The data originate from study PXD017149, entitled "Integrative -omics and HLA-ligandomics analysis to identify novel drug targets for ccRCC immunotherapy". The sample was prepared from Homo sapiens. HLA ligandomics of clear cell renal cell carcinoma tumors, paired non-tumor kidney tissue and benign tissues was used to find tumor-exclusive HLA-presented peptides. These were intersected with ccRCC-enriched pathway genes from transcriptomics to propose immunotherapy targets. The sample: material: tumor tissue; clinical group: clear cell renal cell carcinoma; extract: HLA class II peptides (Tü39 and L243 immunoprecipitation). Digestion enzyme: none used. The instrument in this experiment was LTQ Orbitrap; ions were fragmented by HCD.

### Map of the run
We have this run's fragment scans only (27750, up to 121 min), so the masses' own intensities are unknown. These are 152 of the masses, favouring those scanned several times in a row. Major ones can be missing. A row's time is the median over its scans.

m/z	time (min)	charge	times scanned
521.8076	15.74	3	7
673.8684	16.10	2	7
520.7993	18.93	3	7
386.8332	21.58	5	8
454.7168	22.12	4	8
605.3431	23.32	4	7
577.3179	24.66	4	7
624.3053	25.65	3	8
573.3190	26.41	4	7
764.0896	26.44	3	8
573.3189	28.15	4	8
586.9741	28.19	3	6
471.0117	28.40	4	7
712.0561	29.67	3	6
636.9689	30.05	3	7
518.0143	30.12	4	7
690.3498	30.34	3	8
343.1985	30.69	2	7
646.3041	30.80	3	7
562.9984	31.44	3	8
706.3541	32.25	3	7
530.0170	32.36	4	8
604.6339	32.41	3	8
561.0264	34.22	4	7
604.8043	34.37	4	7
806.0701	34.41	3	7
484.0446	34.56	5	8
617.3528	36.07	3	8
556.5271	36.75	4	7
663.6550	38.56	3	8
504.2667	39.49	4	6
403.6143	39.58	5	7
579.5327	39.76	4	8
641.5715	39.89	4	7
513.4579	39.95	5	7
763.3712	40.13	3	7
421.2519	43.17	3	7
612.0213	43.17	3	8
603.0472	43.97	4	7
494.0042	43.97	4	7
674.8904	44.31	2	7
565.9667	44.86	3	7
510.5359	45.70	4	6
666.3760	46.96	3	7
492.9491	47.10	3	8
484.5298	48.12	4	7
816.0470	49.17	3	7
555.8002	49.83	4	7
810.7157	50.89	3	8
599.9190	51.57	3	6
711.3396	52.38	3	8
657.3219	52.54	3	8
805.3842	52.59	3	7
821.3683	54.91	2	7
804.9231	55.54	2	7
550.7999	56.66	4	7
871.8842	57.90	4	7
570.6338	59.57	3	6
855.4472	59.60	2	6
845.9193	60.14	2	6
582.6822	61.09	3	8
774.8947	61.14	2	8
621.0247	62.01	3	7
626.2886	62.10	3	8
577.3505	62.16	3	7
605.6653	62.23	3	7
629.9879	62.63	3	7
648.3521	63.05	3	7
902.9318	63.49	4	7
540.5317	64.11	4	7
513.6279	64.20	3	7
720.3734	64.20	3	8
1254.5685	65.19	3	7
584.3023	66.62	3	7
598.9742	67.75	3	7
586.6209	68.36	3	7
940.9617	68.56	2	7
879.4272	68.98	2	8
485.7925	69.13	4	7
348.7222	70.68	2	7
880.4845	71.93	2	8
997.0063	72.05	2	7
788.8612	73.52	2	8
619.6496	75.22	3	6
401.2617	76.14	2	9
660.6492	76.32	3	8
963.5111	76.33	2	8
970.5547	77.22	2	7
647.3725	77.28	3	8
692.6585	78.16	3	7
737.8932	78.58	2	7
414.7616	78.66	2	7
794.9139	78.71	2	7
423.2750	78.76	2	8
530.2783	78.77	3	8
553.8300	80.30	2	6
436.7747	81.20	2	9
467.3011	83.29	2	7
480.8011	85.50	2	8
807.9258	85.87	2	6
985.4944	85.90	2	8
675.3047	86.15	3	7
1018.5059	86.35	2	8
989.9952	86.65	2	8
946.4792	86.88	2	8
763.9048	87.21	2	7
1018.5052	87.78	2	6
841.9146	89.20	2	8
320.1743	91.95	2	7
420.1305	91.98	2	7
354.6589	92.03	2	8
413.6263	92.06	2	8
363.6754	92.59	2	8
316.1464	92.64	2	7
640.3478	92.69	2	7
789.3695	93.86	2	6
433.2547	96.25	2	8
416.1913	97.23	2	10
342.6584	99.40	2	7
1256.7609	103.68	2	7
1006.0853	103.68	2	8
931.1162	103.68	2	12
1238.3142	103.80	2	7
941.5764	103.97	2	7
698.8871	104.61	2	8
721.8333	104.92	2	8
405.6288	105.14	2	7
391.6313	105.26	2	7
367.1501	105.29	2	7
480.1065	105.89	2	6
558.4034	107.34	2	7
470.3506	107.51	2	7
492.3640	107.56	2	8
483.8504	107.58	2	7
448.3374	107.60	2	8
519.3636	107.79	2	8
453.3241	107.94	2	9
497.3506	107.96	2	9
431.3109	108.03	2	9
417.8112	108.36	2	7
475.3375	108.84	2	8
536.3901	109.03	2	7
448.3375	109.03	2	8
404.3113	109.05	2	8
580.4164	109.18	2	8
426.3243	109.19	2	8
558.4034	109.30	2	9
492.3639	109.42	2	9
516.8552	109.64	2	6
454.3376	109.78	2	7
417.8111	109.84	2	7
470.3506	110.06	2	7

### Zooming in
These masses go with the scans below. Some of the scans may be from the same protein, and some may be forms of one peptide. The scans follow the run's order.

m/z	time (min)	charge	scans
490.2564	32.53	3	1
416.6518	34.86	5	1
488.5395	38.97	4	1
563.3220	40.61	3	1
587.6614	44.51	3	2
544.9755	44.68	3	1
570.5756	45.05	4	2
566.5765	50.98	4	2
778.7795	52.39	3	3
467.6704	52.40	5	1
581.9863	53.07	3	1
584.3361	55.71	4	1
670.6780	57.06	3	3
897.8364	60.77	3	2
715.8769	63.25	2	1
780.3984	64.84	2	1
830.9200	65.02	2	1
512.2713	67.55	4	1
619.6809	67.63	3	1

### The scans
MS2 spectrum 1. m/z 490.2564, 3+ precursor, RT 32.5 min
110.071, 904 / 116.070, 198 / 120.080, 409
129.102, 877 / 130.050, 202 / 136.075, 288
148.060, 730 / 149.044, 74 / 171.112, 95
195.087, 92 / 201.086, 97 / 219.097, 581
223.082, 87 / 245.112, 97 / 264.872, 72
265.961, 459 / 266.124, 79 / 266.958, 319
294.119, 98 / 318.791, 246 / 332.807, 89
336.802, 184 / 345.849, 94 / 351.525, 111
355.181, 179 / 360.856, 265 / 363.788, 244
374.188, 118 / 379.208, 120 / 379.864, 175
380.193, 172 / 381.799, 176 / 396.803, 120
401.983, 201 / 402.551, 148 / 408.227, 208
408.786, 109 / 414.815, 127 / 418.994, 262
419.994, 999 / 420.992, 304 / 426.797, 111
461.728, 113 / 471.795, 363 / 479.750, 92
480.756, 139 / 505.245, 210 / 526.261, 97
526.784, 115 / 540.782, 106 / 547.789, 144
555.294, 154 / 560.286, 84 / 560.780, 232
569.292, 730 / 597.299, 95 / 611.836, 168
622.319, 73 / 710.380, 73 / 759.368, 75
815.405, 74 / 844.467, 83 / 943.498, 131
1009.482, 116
Peptide call: KSTFSAHLAHGLAE
Match probability: 0.99
Source protein: Cytosolic Fe-S cluster assembly factor NUBP1 (NUBP1, P53384)
Peak annotations: immonium H = 110.071, immonium F = 120.080, y_1-H2O = 130.050, y_1 = 148.060, y_2-H2O = 201.086, y_2 = 219.097, AHG internal = 266.124, LAHG internal = 379.208, b_7 2+ = 380.193, y_5 = 526.261, b_10 2+ = 540.782, b_11-H2O 2+ = 560.286, b_11-NH3 2+ = 560.780, b_11 2+ = 569.292, y_6 = 597.299, b_6 = 622.319, y_7 = 710.380, b_9 = 943.498

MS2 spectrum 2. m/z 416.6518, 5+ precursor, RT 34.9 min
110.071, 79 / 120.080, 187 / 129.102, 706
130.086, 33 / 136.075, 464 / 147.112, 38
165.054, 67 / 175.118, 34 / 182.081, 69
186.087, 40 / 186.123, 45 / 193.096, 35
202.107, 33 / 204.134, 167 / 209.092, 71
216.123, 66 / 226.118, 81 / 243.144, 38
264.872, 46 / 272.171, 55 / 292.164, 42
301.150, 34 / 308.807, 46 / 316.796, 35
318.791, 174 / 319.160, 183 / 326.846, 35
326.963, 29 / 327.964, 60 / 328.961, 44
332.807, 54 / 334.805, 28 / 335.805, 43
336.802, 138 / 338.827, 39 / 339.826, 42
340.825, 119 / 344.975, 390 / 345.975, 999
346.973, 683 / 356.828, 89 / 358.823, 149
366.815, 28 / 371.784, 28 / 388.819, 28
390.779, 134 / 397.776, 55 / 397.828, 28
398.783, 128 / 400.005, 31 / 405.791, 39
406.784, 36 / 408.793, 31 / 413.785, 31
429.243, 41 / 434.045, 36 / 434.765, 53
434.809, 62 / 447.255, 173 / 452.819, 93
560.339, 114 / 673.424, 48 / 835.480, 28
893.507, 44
Peptide call: INKKIYKIGQGYLIKDGK
Match probability: 0.90
Source protein: Large ribosomal subunit protein uL3 (RPL3, P39023)
Peak annotations: y_1-H2O = 129.102, y_1-NH3 = 130.086, immonium Y = 136.075, y_1 = 147.112, y_2-H2O = 186.123, y_2 = 204.134, y_3-H2O = 301.150, y_3 = 319.160, y_4-H2O = 429.243, y_4 = 447.255, y_5 = 560.339, y_6 = 673.424, y_8 = 893.507

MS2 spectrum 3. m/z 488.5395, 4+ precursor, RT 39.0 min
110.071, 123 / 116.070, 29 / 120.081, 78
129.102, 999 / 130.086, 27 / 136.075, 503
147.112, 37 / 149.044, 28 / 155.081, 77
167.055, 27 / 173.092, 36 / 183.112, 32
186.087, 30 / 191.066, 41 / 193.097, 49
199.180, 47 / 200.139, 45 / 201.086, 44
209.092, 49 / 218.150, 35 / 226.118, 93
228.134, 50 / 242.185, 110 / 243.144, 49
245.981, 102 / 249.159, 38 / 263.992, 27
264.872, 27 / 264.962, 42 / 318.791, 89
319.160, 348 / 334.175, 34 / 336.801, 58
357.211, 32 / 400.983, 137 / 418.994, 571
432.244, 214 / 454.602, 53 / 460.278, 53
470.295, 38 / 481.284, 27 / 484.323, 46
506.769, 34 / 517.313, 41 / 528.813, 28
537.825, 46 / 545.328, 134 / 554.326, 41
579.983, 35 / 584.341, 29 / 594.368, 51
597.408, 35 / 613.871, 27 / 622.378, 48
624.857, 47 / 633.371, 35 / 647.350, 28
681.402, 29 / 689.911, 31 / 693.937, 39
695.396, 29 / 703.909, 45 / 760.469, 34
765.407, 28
Against scan 2, this peptide measures about 128.09 Da lighter. Shifted by that mass: scan 2's y_3 to 191.066 (y_2 here), y_4 to 319.160 (y_3 here), y_5 to 432.244 (y_4 here), y_6 to 545.328 (y_5 here), y_8 to 765.407 (y_7 here).
Peptide call: INKKIYKIGQGYLIKDG
Match probability: 0.99
Source protein: Large ribosomal subunit protein uL3 (RPL3, P39023)
Peak annotations: immonium Y = 136.075, y_2 = 191.066, a_2 = 200.139, b_2 = 228.134, y_3 = 319.160, GYL internal = 334.175, IKD internal = 357.211, y_4 = 432.244, LIKD internal = 470.295, b_4 = 484.323, y_5 = 545.328, b_5 = 597.408, b_11 2+ = 622.378, b_12-NH3 2+ = 695.396, b_12 2+ = 703.909, b_6 = 760.469, y_7 = 765.407

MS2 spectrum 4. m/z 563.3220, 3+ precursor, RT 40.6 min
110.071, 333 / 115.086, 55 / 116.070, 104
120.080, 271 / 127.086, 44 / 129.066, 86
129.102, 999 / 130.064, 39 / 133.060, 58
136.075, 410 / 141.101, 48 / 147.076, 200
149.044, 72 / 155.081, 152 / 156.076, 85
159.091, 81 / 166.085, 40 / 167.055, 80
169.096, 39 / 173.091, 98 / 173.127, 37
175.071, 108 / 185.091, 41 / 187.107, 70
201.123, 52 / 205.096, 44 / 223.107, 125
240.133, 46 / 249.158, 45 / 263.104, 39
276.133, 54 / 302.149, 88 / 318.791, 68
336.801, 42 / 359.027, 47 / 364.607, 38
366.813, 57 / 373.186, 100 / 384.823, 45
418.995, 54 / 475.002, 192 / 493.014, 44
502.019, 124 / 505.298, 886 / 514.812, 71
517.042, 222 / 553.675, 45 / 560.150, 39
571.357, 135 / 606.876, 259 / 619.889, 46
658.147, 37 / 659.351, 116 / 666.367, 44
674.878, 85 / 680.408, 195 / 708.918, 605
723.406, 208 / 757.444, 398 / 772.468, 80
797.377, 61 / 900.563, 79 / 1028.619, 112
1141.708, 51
Peptide call: SSPGFAIQKIRVKAGE
Match probability: 0.99
Source protein: Lipoprotein lipase (LPL, P06858)
Peak annotations: immonium F = 120.080, a_2 = 147.076, b_2 = 175.071, GFA internal = 276.133, PGF internal = 302.149, PGFA internal = 373.186, y_14 3+ = 505.298, y_9 2+ = 514.812, y_10 2+ = 571.357, y_11 2+ = 606.876, y_12 2+ = 680.408, y_13 2+ = 708.918, y_14 2+ = 757.444, y_7 = 772.468, y_8 = 900.563, y_9 = 1028.619, y_10 = 1141.708

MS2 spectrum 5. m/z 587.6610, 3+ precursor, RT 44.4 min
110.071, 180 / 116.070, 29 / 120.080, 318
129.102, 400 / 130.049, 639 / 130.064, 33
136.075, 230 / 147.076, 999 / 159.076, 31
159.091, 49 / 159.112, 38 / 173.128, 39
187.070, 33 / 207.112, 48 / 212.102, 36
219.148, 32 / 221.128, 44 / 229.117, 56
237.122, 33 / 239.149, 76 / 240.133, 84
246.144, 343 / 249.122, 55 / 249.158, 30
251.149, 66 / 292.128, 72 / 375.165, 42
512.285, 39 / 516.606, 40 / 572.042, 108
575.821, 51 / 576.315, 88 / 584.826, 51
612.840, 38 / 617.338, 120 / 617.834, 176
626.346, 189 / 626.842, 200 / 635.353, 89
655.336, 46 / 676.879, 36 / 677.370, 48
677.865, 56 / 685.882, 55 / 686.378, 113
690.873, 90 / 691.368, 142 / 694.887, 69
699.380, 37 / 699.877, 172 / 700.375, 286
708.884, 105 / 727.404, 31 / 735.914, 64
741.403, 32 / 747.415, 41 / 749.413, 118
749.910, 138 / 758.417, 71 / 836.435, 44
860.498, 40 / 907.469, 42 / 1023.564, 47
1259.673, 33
Peptide call: QKKEIHLYQTFVVQ
Match probability: 0.90
Source protein: Cytokine receptor common subunit gamma (IL2RG, P31785)
Peak annotations: immonium H = 110.071, b_2-H2O 2+ = 120.080, y_1-NH3 = 130.049, immonium Y = 136.075, y_1 = 147.076, TF-CO internal = 221.128, y_2-NH3 = 229.117, b_2-H2O = 239.149, b_2-NH3 = 240.133, y_2 = 246.144, TF internal = 249.122, IH internal = 251.149, YQ internal = 292.128, b_8-NH3 2+ = 512.285, b_9-H2O 2+ = 575.821, b_9-NH3 2+ = 576.315, b_9 2+ = 584.826, b_10-H2O 2+ = 626.346, b_10-NH3 2+ = 626.842, b_10 2+ = 635.353, b_11-H2O 2+ = 699.877, b_11-NH3 2+ = 700.375, b_11 2+ = 708.884, b_6-NH3 = 747.415, b_12-H2O 2+ = 749.413, b_12-NH3 2+ = 749.910, b_12 2+ = 758.417, b_7-NH3 = 860.498, b_8-NH3 = 1023.564

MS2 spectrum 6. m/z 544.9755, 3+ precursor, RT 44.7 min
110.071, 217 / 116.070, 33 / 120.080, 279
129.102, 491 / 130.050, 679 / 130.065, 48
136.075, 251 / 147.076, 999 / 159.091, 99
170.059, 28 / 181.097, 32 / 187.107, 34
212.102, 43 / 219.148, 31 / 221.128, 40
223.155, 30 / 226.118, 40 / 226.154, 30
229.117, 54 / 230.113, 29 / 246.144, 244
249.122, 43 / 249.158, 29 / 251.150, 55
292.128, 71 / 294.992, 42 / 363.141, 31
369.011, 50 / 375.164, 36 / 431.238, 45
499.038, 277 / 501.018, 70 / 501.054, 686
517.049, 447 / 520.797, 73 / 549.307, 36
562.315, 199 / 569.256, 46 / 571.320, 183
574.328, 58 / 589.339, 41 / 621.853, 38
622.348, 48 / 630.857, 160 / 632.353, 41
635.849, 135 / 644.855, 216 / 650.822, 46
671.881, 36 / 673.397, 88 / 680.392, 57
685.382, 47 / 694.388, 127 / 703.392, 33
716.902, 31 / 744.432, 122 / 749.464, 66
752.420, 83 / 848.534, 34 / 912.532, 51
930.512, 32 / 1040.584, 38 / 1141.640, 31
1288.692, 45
Against scan 5, the neutral mass is about 128.06 Da lighter. Recurring here: that scan's y_1 and y_2. Moved by the same mass, divided by the ion's charge: scan 5's b_9 2+ to 520.797 (b_8 2+ here), b_10 2+ to 571.320 (b_9 2+ here), b_11 2+ to 644.855 (b_10 2+ here), b_12 2+ to 694.388 (b_11 2+ here).
Peptide call: KKEIHLYQTFVVQ
Match probability: 0.99
Source protein: Cytokine receptor common subunit gamma (IL2RG, P31785)
Peak annotations: immonium H = 110.071, immonium F = 120.080, b_2 2+ = 129.102, y_1-NH3 = 130.050, immonium Y = 136.075, y_1 = 147.076, QT-H2O internal = 212.102, TF-CO internal = 221.128, IH-CO internal = 223.155, y_2-NH3 = 229.117, QT internal = 230.113, y_2 = 246.144, TF internal = 249.122, IH internal = 251.150, YQ internal = 292.128, b_8 2+ = 520.797, b_9-H2O 2+ = 562.315, b_9 2+ = 571.320, b_10-H2O 2+ = 635.849, b_10 2+ = 644.855, b_11-H2O 2+ = 685.382, b_11 2+ = 694.388, b_6 = 749.464, b_7 = 912.532, b_8 = 1040.584, b_9 = 1141.640, b_10 = 1288.692
Probably mixed in: ERAFKAWAVARLSQ, 3+, precursor 544.97. Ions: y_5 = 574.328, b_5 = 632.353, y_6 = 673.397, y_7 = 744.432, y_8 = 930.512

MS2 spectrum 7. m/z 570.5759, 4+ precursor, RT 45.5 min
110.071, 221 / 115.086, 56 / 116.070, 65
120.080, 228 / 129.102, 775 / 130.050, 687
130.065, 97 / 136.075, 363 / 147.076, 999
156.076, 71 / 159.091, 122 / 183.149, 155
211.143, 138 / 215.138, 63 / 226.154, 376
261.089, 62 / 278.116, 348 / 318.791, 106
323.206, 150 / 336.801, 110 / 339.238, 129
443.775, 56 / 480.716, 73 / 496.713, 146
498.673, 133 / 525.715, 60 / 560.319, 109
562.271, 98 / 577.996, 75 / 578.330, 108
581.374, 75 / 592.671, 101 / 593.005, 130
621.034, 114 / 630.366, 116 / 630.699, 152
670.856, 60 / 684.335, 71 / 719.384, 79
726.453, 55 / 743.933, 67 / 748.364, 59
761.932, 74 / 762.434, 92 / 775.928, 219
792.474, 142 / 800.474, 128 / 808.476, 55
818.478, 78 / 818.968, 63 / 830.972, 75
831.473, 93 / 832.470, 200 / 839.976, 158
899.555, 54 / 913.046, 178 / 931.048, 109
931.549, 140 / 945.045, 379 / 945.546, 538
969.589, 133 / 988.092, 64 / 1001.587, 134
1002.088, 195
Peptide call: LPKPPKPVSKM(ox)RMATPLLMQ
Match probability: 0.45
Not ruled out: LPKPPKPVSKMRM(ox)ATPLLMQ (confidence 0.45)
The site of the modification is ambiguous.
Source protein: HLA class II histocompatibility antigen gamma chain (CD74, P04233)
Peak annotations (first sequence): y_1-NH3 = 130.050, y_1 = 147.076, a_2 = 183.149, b_2 = 211.143, y_2-NH3 = 261.089, y_2 = 278.116, PKP internal = 323.206, b_3 = 339.238, b_15 3+ = 560.319, b_16 3+ = 592.671, b_16 3+ isotope = 593.005, b_17 3+ = 630.366, b_17 3+ isotope = 630.699, b_15-H2O 2+ = 830.972, b_15-H2O 2+ isotope = 831.473, b_15 2+ = 839.976, b_17 2+ = 945.045, b_17 2+ isotope = 945.546, b_18 2+ = 1001.587, b_18 2+ isotope = 1002.088

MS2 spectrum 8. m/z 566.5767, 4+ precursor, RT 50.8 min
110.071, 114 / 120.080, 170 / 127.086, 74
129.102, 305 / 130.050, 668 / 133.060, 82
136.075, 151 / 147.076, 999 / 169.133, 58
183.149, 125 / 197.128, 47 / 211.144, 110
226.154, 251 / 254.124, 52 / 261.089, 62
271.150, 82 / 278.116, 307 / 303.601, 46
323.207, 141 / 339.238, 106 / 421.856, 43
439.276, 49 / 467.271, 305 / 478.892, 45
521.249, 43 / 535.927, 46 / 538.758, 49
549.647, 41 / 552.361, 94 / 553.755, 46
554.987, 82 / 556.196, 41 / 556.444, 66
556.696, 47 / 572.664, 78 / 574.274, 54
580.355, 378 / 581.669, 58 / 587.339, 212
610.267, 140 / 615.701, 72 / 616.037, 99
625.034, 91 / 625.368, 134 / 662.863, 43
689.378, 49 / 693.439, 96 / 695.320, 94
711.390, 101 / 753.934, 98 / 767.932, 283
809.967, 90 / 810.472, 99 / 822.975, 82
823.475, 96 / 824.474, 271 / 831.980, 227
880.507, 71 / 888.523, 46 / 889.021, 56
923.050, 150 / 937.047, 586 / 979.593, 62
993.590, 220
Peptide call: LPKPPKPVSKMRMATPLLMQ
Match probability: 0.90
Source protein: HLA class II histocompatibility antigen gamma chain (CD74, P04233)
Peak annotations: y_1-NH3 = 130.050, y_1 = 147.076, PV-CO internal = 169.133, a_2 = 183.149, PV internal = 197.128, b_2 = 211.144, PK internal = 226.154, y_2-NH3 = 261.089, y_2 = 278.116, PKP internal = 323.207, b_3 = 339.238, b_15 3+ = 554.987, b_16 3+ = 587.339, b_17 3+ = 625.034, b_17 3+ isotope = 625.368, b_15-H2O 2+ = 822.975, b_15-H2O 2+ isotope = 823.475, b_15 2+ = 831.980, b_16 2+ = 880.507, b_17 2+ = 937.047, b_18 2+ = 993.590

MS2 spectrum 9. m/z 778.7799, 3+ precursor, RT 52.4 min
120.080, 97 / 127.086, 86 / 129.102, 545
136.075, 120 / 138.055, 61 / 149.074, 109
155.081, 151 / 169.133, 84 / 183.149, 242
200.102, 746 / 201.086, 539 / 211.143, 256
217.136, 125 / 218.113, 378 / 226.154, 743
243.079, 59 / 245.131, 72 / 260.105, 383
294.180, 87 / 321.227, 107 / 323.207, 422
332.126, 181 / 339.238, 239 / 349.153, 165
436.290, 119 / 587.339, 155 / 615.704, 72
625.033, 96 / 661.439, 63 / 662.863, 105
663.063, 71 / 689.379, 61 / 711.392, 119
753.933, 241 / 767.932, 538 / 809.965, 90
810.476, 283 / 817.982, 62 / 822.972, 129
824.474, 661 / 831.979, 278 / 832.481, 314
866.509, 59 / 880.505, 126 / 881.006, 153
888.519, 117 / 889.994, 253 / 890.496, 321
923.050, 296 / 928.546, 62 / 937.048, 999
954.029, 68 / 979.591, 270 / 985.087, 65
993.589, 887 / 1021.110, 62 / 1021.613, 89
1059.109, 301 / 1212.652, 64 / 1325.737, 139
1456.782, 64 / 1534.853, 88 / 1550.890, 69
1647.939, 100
Relative to scan 8, the neutral mass is about 71.04 Da heavier. Recurring here: that scan's b_2, b_3, b_15 2+, b_16 2+, b_17 2+ and b_18 2+. Moved by the same mass: scan 8's y_1 to 218.113 (y_2 here), y_2 to 349.153 (y_3 here).
Peptide call: LPKPPKPVSKMRMATPLLMQA
Match probability: 0.90
Source protein: HLA class II histocompatibility antigen gamma chain (CD74, P04233)
Peak annotations: a_2 = 183.149, y_2-H2O = 200.102, y_2-NH3 = 201.086, b_2 = 211.143, y_2 = 218.113, b_3-H2O = 321.227, PKP internal = 323.207, y_3-NH3 = 332.126, b_3 = 339.238, y_3 = 349.153, b_4 = 436.290, b_6 = 661.439, b_15-H2O 2+ = 822.972, b_15 2+ = 831.979, b_15 2+ isotope = 832.481, b_16 2+ = 880.505, b_16 2+ isotope = 881.006, b_17 2+ = 937.048, b_18 2+ = 993.589, b_19 2+ = 1059.109

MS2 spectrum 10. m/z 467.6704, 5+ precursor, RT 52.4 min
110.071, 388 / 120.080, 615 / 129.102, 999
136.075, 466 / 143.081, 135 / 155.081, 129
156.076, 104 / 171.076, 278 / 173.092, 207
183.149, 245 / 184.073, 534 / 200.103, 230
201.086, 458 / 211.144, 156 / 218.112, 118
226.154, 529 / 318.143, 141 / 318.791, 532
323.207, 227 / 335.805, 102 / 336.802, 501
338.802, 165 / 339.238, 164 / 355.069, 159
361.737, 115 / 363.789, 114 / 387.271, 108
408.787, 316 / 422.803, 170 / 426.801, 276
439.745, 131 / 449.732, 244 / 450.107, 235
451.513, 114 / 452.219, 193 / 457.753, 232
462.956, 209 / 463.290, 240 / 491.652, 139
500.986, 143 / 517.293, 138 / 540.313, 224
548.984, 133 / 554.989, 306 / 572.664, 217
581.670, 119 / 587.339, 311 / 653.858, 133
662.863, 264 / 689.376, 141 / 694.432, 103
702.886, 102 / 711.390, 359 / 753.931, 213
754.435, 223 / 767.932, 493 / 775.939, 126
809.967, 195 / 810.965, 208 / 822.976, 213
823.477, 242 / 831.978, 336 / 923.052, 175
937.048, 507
Peptide call: KPPKPVSKMRMATPLLMQALP
Match probability: 0.60
Not ruled out: something unlisted (confidence 0.40)
Source protein: HLA class II histocompatibility antigen gamma chain (CD74, P04233), if the peptide is right
Peak annotations: y_2-H2O = 211.144, b_2 = 226.154, b_3 = 323.207, b_14 3+ = 517.293, b_15 3+ = 554.989, y_12-NH3 2+ = 662.863, b_15-H2O 2+ = 822.976, b_15-H2O 2+ isotope = 823.477, b_15 2+ = 831.978

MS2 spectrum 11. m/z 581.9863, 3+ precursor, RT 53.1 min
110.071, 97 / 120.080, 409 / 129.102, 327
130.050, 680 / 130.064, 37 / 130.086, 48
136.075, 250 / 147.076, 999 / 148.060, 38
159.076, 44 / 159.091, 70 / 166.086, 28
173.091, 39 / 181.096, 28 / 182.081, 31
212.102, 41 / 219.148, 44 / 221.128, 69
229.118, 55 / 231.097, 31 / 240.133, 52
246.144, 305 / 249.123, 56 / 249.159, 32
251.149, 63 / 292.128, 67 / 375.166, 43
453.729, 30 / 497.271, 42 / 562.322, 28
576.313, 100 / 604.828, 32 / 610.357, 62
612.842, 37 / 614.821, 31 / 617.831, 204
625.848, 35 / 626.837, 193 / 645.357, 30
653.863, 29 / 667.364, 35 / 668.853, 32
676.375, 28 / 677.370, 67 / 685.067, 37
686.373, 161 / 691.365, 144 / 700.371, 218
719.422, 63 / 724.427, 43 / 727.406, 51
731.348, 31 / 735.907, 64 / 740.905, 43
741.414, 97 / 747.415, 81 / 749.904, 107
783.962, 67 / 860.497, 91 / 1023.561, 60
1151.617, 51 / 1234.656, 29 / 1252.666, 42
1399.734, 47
Relative to scan 5, the neutral mass is about 17.02 Da lighter. Shared peaks include that scan's y_1 and y_2. Moved by the same mass, divided by the ion's charge: scan 5's b_9 2+ to 576.313, b_10 2+ to 626.837, b_11 2+ to 700.371, b_12 2+ to 749.904.
Peptide call: (pyro)-QKKEIHLYQTFVVQ
Match probability: 0.99
Source protein: Cytokine receptor common subunit gamma (IL2RG, P31785)
Peak annotations: immonium H = 110.071, immonium F = 120.080, y_1-NH3 = 130.050, immonium Y = 136.075, y_1 = 147.076, TF-CO internal = 221.128, y_2-NH3 = 229.118, b_2 = 240.133, y_2 = 246.144, TF internal = 249.123, IH internal = 251.149, YQ internal = 292.128, b_4 = 497.271, b_9 2+ = 576.313, b_5 = 610.357, b_10-H2O 2+ = 617.831, b_10 2+ = 626.837, b_11-H2O 2+ = 691.365, b_11 2+ = 700.371, a_6 = 719.422, b_12-H2O 2+ = 740.905, b_6 = 747.415, b_12 2+ = 749.904, b_7 = 860.497, b_8 = 1023.561, b_9 = 1151.617, b_10-H2O = 1234.656, b_10 = 1252.666, b_11 = 1399.734

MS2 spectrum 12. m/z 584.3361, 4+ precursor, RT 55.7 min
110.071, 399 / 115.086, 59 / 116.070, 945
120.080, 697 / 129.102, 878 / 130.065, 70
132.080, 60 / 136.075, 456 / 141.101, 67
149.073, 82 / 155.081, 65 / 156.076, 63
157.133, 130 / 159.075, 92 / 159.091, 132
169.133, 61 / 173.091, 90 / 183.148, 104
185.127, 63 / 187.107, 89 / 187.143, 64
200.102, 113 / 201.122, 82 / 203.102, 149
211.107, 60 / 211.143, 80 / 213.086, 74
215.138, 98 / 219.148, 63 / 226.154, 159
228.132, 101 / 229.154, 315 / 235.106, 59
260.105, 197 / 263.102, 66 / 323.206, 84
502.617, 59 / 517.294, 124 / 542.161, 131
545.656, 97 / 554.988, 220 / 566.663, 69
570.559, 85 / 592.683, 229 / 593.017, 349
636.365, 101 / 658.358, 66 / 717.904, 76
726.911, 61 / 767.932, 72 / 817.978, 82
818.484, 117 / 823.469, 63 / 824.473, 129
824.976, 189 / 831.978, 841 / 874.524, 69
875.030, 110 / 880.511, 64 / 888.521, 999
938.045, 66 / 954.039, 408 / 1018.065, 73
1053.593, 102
Peptide call: KPPKPVSKMRMATPLLMQALP
Match probability: 0.99
Source protein: HLA class II histocompatibility antigen gamma chain (CD74, P04233)
Peak annotations: y_1 = 116.070, AT-H2O internal = 155.081, AL-CO internal = 157.133, AT internal = 173.091, AL internal = 185.127, VS internal = 187.107, QA internal = 200.102, y_2-H2O = 211.143, b_2 = 226.154, y_2 = 229.154, MQ internal = 260.105, b_3 = 323.206, b_14 3+ = 517.294, b_15 3+ = 554.988, b_16 3+ = 592.683, b_16 3+ isotope = 593.017, b_17 3+ = 636.365, b_13-H2O 2+ = 717.904, b_13 2+ = 726.911, b_15-NH3 2+ = 823.469, b_15 2+ = 831.978, b_16 2+ = 888.521, b_17 2+ = 954.039, b_18 2+ = 1018.065, b_19 2+ = 1053.593

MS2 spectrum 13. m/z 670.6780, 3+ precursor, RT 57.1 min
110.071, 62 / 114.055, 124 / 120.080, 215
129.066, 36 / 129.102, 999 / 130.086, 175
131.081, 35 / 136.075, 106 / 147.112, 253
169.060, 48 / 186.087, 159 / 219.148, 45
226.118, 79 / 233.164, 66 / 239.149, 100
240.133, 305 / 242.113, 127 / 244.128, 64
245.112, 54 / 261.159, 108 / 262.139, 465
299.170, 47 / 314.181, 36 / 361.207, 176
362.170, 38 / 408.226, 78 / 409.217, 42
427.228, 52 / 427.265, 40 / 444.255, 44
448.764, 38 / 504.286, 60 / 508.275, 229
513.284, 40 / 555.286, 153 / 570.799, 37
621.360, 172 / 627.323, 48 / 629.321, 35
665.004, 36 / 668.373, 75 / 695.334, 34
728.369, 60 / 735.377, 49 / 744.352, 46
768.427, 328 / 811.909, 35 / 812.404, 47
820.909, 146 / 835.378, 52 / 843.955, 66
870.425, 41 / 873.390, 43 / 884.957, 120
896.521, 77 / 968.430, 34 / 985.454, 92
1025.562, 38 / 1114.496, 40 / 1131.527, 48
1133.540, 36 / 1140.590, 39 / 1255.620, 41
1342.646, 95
Peptide call: (ac)-AQKGQLSDDEKFLFVDK
Match probability: 0.99
Source protein: Myosin-11 (MYH11, P35749)
Peak annotations: b_1 = 114.055, immonium F = 120.080, y_1-H2O = 129.102, y_1-NH3 = 130.086, y_1 = 147.112, GQ internal = 186.087, FL-CO internal = 233.164, b_2 = 242.113, y_2-H2O = 244.128, y_2-NH3 = 245.112, FL internal = 261.159, y_2 = 262.139, GQL internal = 299.170, QKG internal = 314.181, y_3 = 361.207, FVD internal = 362.170, FLF internal = 408.226, b_4-H2O = 409.217, b_4 = 427.228, KGQL internal = 427.265, y_7 2+ = 448.764, y_4 = 508.275, y_8 2+ = 513.284, b_5 = 555.286, y_9 2+ = 570.799, y_5 = 621.360, prec-NH3 3+ = 665.004, b_6 = 668.373, b_12 2+ = 695.334, y_12 2+ = 728.369, y_6 = 768.427, y_14-H2O 2+ = 811.909, y_14-H2O 2+ isotope = 812.404, y_14 2+ = 820.909, b_8 = 870.425, y_15 2+ = 884.957, y_7 = 896.521, b_9-NH3 = 968.430, b_9 = 985.454, y_8 = 1025.562, b_10 = 1114.496, y_9 = 1140.590, y_10 = 1255.620, y_11 = 1342.646

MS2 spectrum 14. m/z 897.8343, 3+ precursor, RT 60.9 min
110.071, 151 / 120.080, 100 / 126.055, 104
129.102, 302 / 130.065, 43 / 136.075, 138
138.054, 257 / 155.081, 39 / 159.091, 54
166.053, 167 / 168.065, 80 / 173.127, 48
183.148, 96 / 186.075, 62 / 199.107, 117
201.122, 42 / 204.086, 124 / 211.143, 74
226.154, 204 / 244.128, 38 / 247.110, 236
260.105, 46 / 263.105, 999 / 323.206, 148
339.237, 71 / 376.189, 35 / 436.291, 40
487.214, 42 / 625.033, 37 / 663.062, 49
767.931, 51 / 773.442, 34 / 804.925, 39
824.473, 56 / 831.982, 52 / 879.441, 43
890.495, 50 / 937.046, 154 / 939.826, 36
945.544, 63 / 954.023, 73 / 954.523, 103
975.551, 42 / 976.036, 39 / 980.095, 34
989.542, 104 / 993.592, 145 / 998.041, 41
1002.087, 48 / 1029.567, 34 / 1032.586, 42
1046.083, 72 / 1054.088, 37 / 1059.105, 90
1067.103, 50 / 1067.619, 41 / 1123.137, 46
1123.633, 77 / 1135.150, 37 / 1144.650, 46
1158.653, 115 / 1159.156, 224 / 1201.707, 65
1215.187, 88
Against scan 9, this peptide measures about 357.16 Da heavier. Recurring here: that scan's b_2, b_3, b_4, b_15 2+, b_17 2+, b_18 2+ and b_19 2+.
Peptide call: LPKPPKPVSKMRMATPLLMQALPM(ox)
Match probability: 0.90
Source protein: HLA class II histocompatibility antigen gamma chain (CD74, P04233)
Peak annotations: y_1 = 166.053, a_2 = 183.148, y_2-CH4SO = 199.107, b_2 = 211.143, y_2 = 263.105, PKP internal = 323.206, b_3 = 339.237, y_3 = 376.189, b_4 = 436.291, b_15 2+ = 831.982, b_17 2+ = 937.046, b_18 2+ = 993.592, b_19 2+ = 1059.105, b_20 2+ = 1123.137, b_20 2+ isotope = 1123.633, b_21 2+ = 1158.653, b_21 2+ isotope = 1159.156, b_22 2+ = 1215.187

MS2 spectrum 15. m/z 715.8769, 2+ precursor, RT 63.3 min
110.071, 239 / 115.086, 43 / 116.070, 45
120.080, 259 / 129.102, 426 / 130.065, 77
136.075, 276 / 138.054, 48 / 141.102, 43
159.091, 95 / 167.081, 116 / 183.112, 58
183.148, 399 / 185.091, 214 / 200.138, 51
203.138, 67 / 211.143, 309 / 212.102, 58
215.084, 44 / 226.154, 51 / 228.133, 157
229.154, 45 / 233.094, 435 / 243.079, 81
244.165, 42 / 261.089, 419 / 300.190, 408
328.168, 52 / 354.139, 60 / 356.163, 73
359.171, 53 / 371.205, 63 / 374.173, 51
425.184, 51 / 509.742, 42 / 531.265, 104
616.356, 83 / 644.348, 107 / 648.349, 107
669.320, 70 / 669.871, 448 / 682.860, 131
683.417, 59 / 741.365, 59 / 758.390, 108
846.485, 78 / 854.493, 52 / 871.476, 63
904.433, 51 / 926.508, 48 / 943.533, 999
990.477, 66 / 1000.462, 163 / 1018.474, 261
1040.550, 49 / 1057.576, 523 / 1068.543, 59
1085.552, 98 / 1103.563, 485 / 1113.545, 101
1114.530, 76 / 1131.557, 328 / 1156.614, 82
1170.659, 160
Peptide call: EMINPYRNLPLA
Match probability: 0.99
Source protein: Large neutral amino acids transporter small subunit 1 (SLC7A5, Q01650)
Peak annotations: immonium Y = 136.075, LP-CO internal = 183.148, IN-CO internal = 200.138, y_2 = 203.138, LP internal = 211.143, NP internal = 212.102, IN internal = 228.133, a_2 = 233.094, b_2-H2O = 243.079, b_2 = 261.089, y_3 = 300.190, b_3-H2O = 356.163, MIN internal = 359.171, b_3 = 374.173, b_8 2+ = 509.742, NPYR internal = 531.265, PYRNL internal = 644.348, y_6 = 683.417, y_7 = 846.485, b_7 = 904.433, y_8-NH3 = 926.508, y_8 = 943.533, a_8 = 990.477, b_8-H2O = 1000.462, b_8 = 1018.474, y_9-NH3 = 1040.550, y_9 = 1057.576, a_9 = 1103.563, b_9-H2O = 1113.545, b_9-NH3 = 1114.530, b_9 = 1131.557, y_10 = 1170.659

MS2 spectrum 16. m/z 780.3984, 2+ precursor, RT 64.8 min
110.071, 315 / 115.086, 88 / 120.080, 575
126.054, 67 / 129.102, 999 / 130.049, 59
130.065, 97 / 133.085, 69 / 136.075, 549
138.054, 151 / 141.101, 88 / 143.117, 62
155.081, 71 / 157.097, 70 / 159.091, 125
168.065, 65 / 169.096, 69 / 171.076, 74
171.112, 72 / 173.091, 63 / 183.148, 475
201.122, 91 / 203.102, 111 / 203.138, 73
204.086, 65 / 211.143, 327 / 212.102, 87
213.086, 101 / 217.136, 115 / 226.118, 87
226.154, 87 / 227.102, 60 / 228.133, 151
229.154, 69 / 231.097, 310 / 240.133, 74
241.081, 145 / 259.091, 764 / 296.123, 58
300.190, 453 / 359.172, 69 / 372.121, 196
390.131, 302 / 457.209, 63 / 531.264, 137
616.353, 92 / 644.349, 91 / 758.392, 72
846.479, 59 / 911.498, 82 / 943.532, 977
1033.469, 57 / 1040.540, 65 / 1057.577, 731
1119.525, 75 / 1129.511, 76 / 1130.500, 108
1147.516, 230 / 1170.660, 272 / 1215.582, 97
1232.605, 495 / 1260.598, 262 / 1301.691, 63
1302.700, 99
Against scan 15, the neutral mass is about 129.04 Da heavier. Recurring here: that scan's y_2, y_3, y_7, y_8, y_9 and y_10. Shifted by that mass: that scan's b_2 to 390.131 (b_3 here), b_7 to 1033.469 (b_8 here), b_8 to 1147.516 (b_9 here), b_9 to 1260.598 (b_10 here).
Peptide call: EEMINPYRNLPLA
Match probability: 0.99
Source protein: Large neutral amino acids transporter small subunit 1 (SLC7A5, Q01650)
Peak annotations: immonium Y = 136.075, LP-CO internal = 183.148, y_2 = 203.138, LP internal = 211.143, NP internal = 212.102, IN internal = 228.133, a_2 = 231.097, b_2-H2O = 241.081, b_2 = 259.091, y_3 = 300.190, MIN internal = 359.172, b_3-H2O = 372.121, b_3 = 390.131, NPYR internal = 531.264, PYRNL internal = 644.349, y_7 = 846.479, y_8 = 943.532, b_8 = 1033.469, y_9-NH3 = 1040.540, y_9 = 1057.577, a_9 = 1119.525, b_9-H2O = 1129.511, b_9 = 1147.516, y_10 = 1170.660, a_10 = 1232.605, b_10 = 1260.598, y_11 = 1301.691, y_11 isotope = 1302.700

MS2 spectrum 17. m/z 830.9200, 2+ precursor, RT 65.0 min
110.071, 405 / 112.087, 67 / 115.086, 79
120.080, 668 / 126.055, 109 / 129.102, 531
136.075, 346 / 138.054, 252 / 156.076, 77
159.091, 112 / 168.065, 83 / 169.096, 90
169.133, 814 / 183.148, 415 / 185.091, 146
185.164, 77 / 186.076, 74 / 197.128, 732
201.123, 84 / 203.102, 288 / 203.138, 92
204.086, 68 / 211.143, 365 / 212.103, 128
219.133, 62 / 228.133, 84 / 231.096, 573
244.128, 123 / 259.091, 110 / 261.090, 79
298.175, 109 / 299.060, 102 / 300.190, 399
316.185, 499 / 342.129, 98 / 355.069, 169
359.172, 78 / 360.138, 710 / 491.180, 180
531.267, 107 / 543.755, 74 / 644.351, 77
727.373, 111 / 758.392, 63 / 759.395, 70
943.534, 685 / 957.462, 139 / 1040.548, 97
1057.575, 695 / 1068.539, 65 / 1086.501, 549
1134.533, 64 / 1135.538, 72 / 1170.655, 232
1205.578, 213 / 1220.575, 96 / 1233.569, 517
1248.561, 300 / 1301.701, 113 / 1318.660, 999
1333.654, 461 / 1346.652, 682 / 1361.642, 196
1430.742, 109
Against scan 16, the neutral mass is about 101.04 Da heavier. Shared peaks include that scan's y_2, y_3, y_8, y_9, y_10 and y_11. Moved by the same mass: scan 16's b_2 to 360.138 (b_3 here), b_3 to 491.180 (b_4 here), b_9 to 1248.561 (b_10 here), b_10 to 1361.642 (b_11 here).
Peptide call: TEEMINPYRNLPLA
Match probability: 0.99
Source protein: Large neutral amino acids transporter small subunit 1 (SLC7A5, Q01650)
Peak annotations: immonium R-NH3 = 112.087, immonium Y = 136.075, a_2 = 203.102, y_2 = 203.138, b_2 = 231.096, y_3 = 300.190, b_3-H2O = 342.129, MIN internal = 359.172, b_3 = 360.138, b_4 = 491.180, NPYR internal = 531.267, PYRNL internal = 644.351, y_8 = 943.534, y_9-NH3 = 1040.548, y_9 = 1057.575, y_10 = 1170.655, a_10 = 1220.575, b_10 = 1248.561, y_11 = 1301.701, a_11 = 1333.654, b_11 = 1361.642, y_12 = 1430.742

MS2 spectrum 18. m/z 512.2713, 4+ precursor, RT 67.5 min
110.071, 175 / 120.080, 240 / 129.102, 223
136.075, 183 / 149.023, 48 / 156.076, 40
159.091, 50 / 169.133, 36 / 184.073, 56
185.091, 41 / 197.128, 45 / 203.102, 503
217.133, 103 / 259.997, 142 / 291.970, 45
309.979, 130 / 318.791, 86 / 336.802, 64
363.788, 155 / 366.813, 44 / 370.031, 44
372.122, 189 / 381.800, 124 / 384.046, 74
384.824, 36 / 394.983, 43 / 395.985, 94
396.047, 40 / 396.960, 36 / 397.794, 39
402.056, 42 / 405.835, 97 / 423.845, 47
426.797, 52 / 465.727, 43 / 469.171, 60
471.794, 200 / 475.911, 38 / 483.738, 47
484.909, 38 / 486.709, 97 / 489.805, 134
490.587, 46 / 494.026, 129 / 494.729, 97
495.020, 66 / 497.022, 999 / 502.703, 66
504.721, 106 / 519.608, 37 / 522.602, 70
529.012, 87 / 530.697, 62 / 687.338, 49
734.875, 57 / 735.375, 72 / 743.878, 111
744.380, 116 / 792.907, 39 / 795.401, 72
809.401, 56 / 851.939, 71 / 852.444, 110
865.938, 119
Peptide call: GQILM(ox)GQELGMTTIQILSP
Match probability: 0.50
Not ruled out: EDHLFRKFHYLPFLPS (confidence 0.20); GQILMGQELGM(ox)TTIQILSP (confidence 0.10); something unlisted (confidence 0.20)
Source protein: Transmembrane protein 132D (TMEM132D, Q14C87), if the peptide is right
Peak annotations (first sequence): y_2-H2O = 185.091, y_2 = 203.102, b_7 = 744.380

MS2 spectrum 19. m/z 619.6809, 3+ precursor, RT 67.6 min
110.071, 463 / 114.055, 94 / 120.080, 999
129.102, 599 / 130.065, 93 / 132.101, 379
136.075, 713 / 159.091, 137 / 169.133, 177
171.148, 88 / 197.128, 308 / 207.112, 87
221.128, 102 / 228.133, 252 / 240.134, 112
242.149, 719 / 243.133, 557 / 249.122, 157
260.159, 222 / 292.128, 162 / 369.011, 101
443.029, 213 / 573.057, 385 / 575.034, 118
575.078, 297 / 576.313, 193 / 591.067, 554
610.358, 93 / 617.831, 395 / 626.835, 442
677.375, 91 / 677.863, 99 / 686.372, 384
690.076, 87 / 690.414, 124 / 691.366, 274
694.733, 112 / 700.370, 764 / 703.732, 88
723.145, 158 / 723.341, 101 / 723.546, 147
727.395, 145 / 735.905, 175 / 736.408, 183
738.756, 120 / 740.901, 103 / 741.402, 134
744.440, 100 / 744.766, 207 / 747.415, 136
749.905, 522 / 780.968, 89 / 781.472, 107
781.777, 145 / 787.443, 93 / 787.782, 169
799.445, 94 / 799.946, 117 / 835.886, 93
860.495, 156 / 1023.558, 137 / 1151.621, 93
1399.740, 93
Relative to scan 11, the neutral mass is about 113.08 Da heavier. Recurring here: that scan's b_7, b_8, b_9, b_9 2+, b_10 2+, b_11, b_11 2+ and b_12 2+. Shifted by that mass: scan 11's y_1 to 260.159 (y_2 here).
Peptide call: (pyro)-QKKEIHLYQTFVVQL
Match probability: 0.99
Source protein: Cytokine receptor common subunit gamma (IL2RG, P31785)
Peak annotations: immonium H = 110.071, immonium F = 120.080, y_1 = 132.101, immonium Y = 136.075, TF-CO internal = 221.128, VQ internal = 228.133, b_2 = 240.134, y_2-H2O = 242.149, y_2-NH3 = 243.133, TF internal = 249.122, y_2 = 260.159, YQ internal = 292.128, b_9 2+ = 576.313, b_5 = 610.358, b_10-H2O 2+ = 617.831, b_10 2+ = 626.835, b_11-H2O 2+ = 691.366, b_11 2+ = 700.370, b_12-H2O 2+ = 740.901, b_12-H2O 2+ isotope = 741.402, b_6 = 747.415, b_12 2+ = 749.905, b_13 2+ = 799.445, b_13 2+ isotope = 799.946, b_7 = 860.495, b_8 = 1023.558, b_9 = 1151.621, b_11 = 1399.740

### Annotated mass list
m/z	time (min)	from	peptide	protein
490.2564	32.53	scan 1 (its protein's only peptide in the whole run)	KSTFSAHLAHGLAE	NUBP1 (rests on one peptide)
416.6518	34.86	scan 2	INKKIYKIGQGYLIKDGK	RPL3
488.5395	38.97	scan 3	INKKIYKIGQGYLIKDG	RPL3
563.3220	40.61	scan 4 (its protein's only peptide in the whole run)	SSPGFAIQKIRVKAGE	LPL (rests on one peptide)
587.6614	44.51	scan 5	QKKEIHLYQTFVVQ	IL2RG
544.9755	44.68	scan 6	KKEIHLYQTFVVQ	IL2RG
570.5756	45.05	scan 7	LPKPPKPVSKM(ox)RMATPLLMQ (site uncertain)	CD74
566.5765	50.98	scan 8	LPKPPKPVSKMRMATPLLMQ	CD74
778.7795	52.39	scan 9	LPKPPKPVSKMRMATPLLMQA	CD74
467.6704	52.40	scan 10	KPPKPVSKMRMATPLLMQALP (uncertain)	CD74, if the peptide is right
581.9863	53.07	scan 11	(pyro)-QKKEIHLYQTFVVQ	IL2RG
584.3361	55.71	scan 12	KPPKPVSKMRMATPLLMQALP	CD74
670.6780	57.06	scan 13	(ac)-AQKGQLSDDEKFLFVDK	MYH11
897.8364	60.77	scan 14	LPKPPKPVSKMRMATPLLMQALPM(ox)	CD74
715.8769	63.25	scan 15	EMINPYRNLPLA	SLC7A5
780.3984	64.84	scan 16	EEMINPYRNLPLA	SLC7A5
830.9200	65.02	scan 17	TEEMINPYRNLPLA	SLC7A5
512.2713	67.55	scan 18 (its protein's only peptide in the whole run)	GQILM(ox)GQELGMTTIQILSP (uncertain)	TMEM132D, if the peptide is right (rests on one peptide)
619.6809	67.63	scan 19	(pyro)-QKKEIHLYQTFVVQL	IL2RG

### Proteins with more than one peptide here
- Scans 2 and 3: 2 peptides of Large ribosomal subunit protein uL3 (RPL3, P39023). These scans cover residues 280-297 of its 403 residues.
- Scans 5, 6, 11 and 19: 3 peptides of Cytokine receptor common subunit gamma (IL2RG, P31785). These scans cover residues 118-132 of its 369 residues.
- Scans 7, 8, 9, 12 and 14: 4 peptides of HLA class II histocompatibility antigen gamma chain (CD74, P04233). These scans cover residues 97-120 of its 296 residues. Scan 10 may belong here too.
- Scans 15, 16 and 17: 3 peptides of Large neutral amino acids transporter small subunit 1 (SLC7A5, Q01650). These scans cover residues 264-277 of its 507 residues.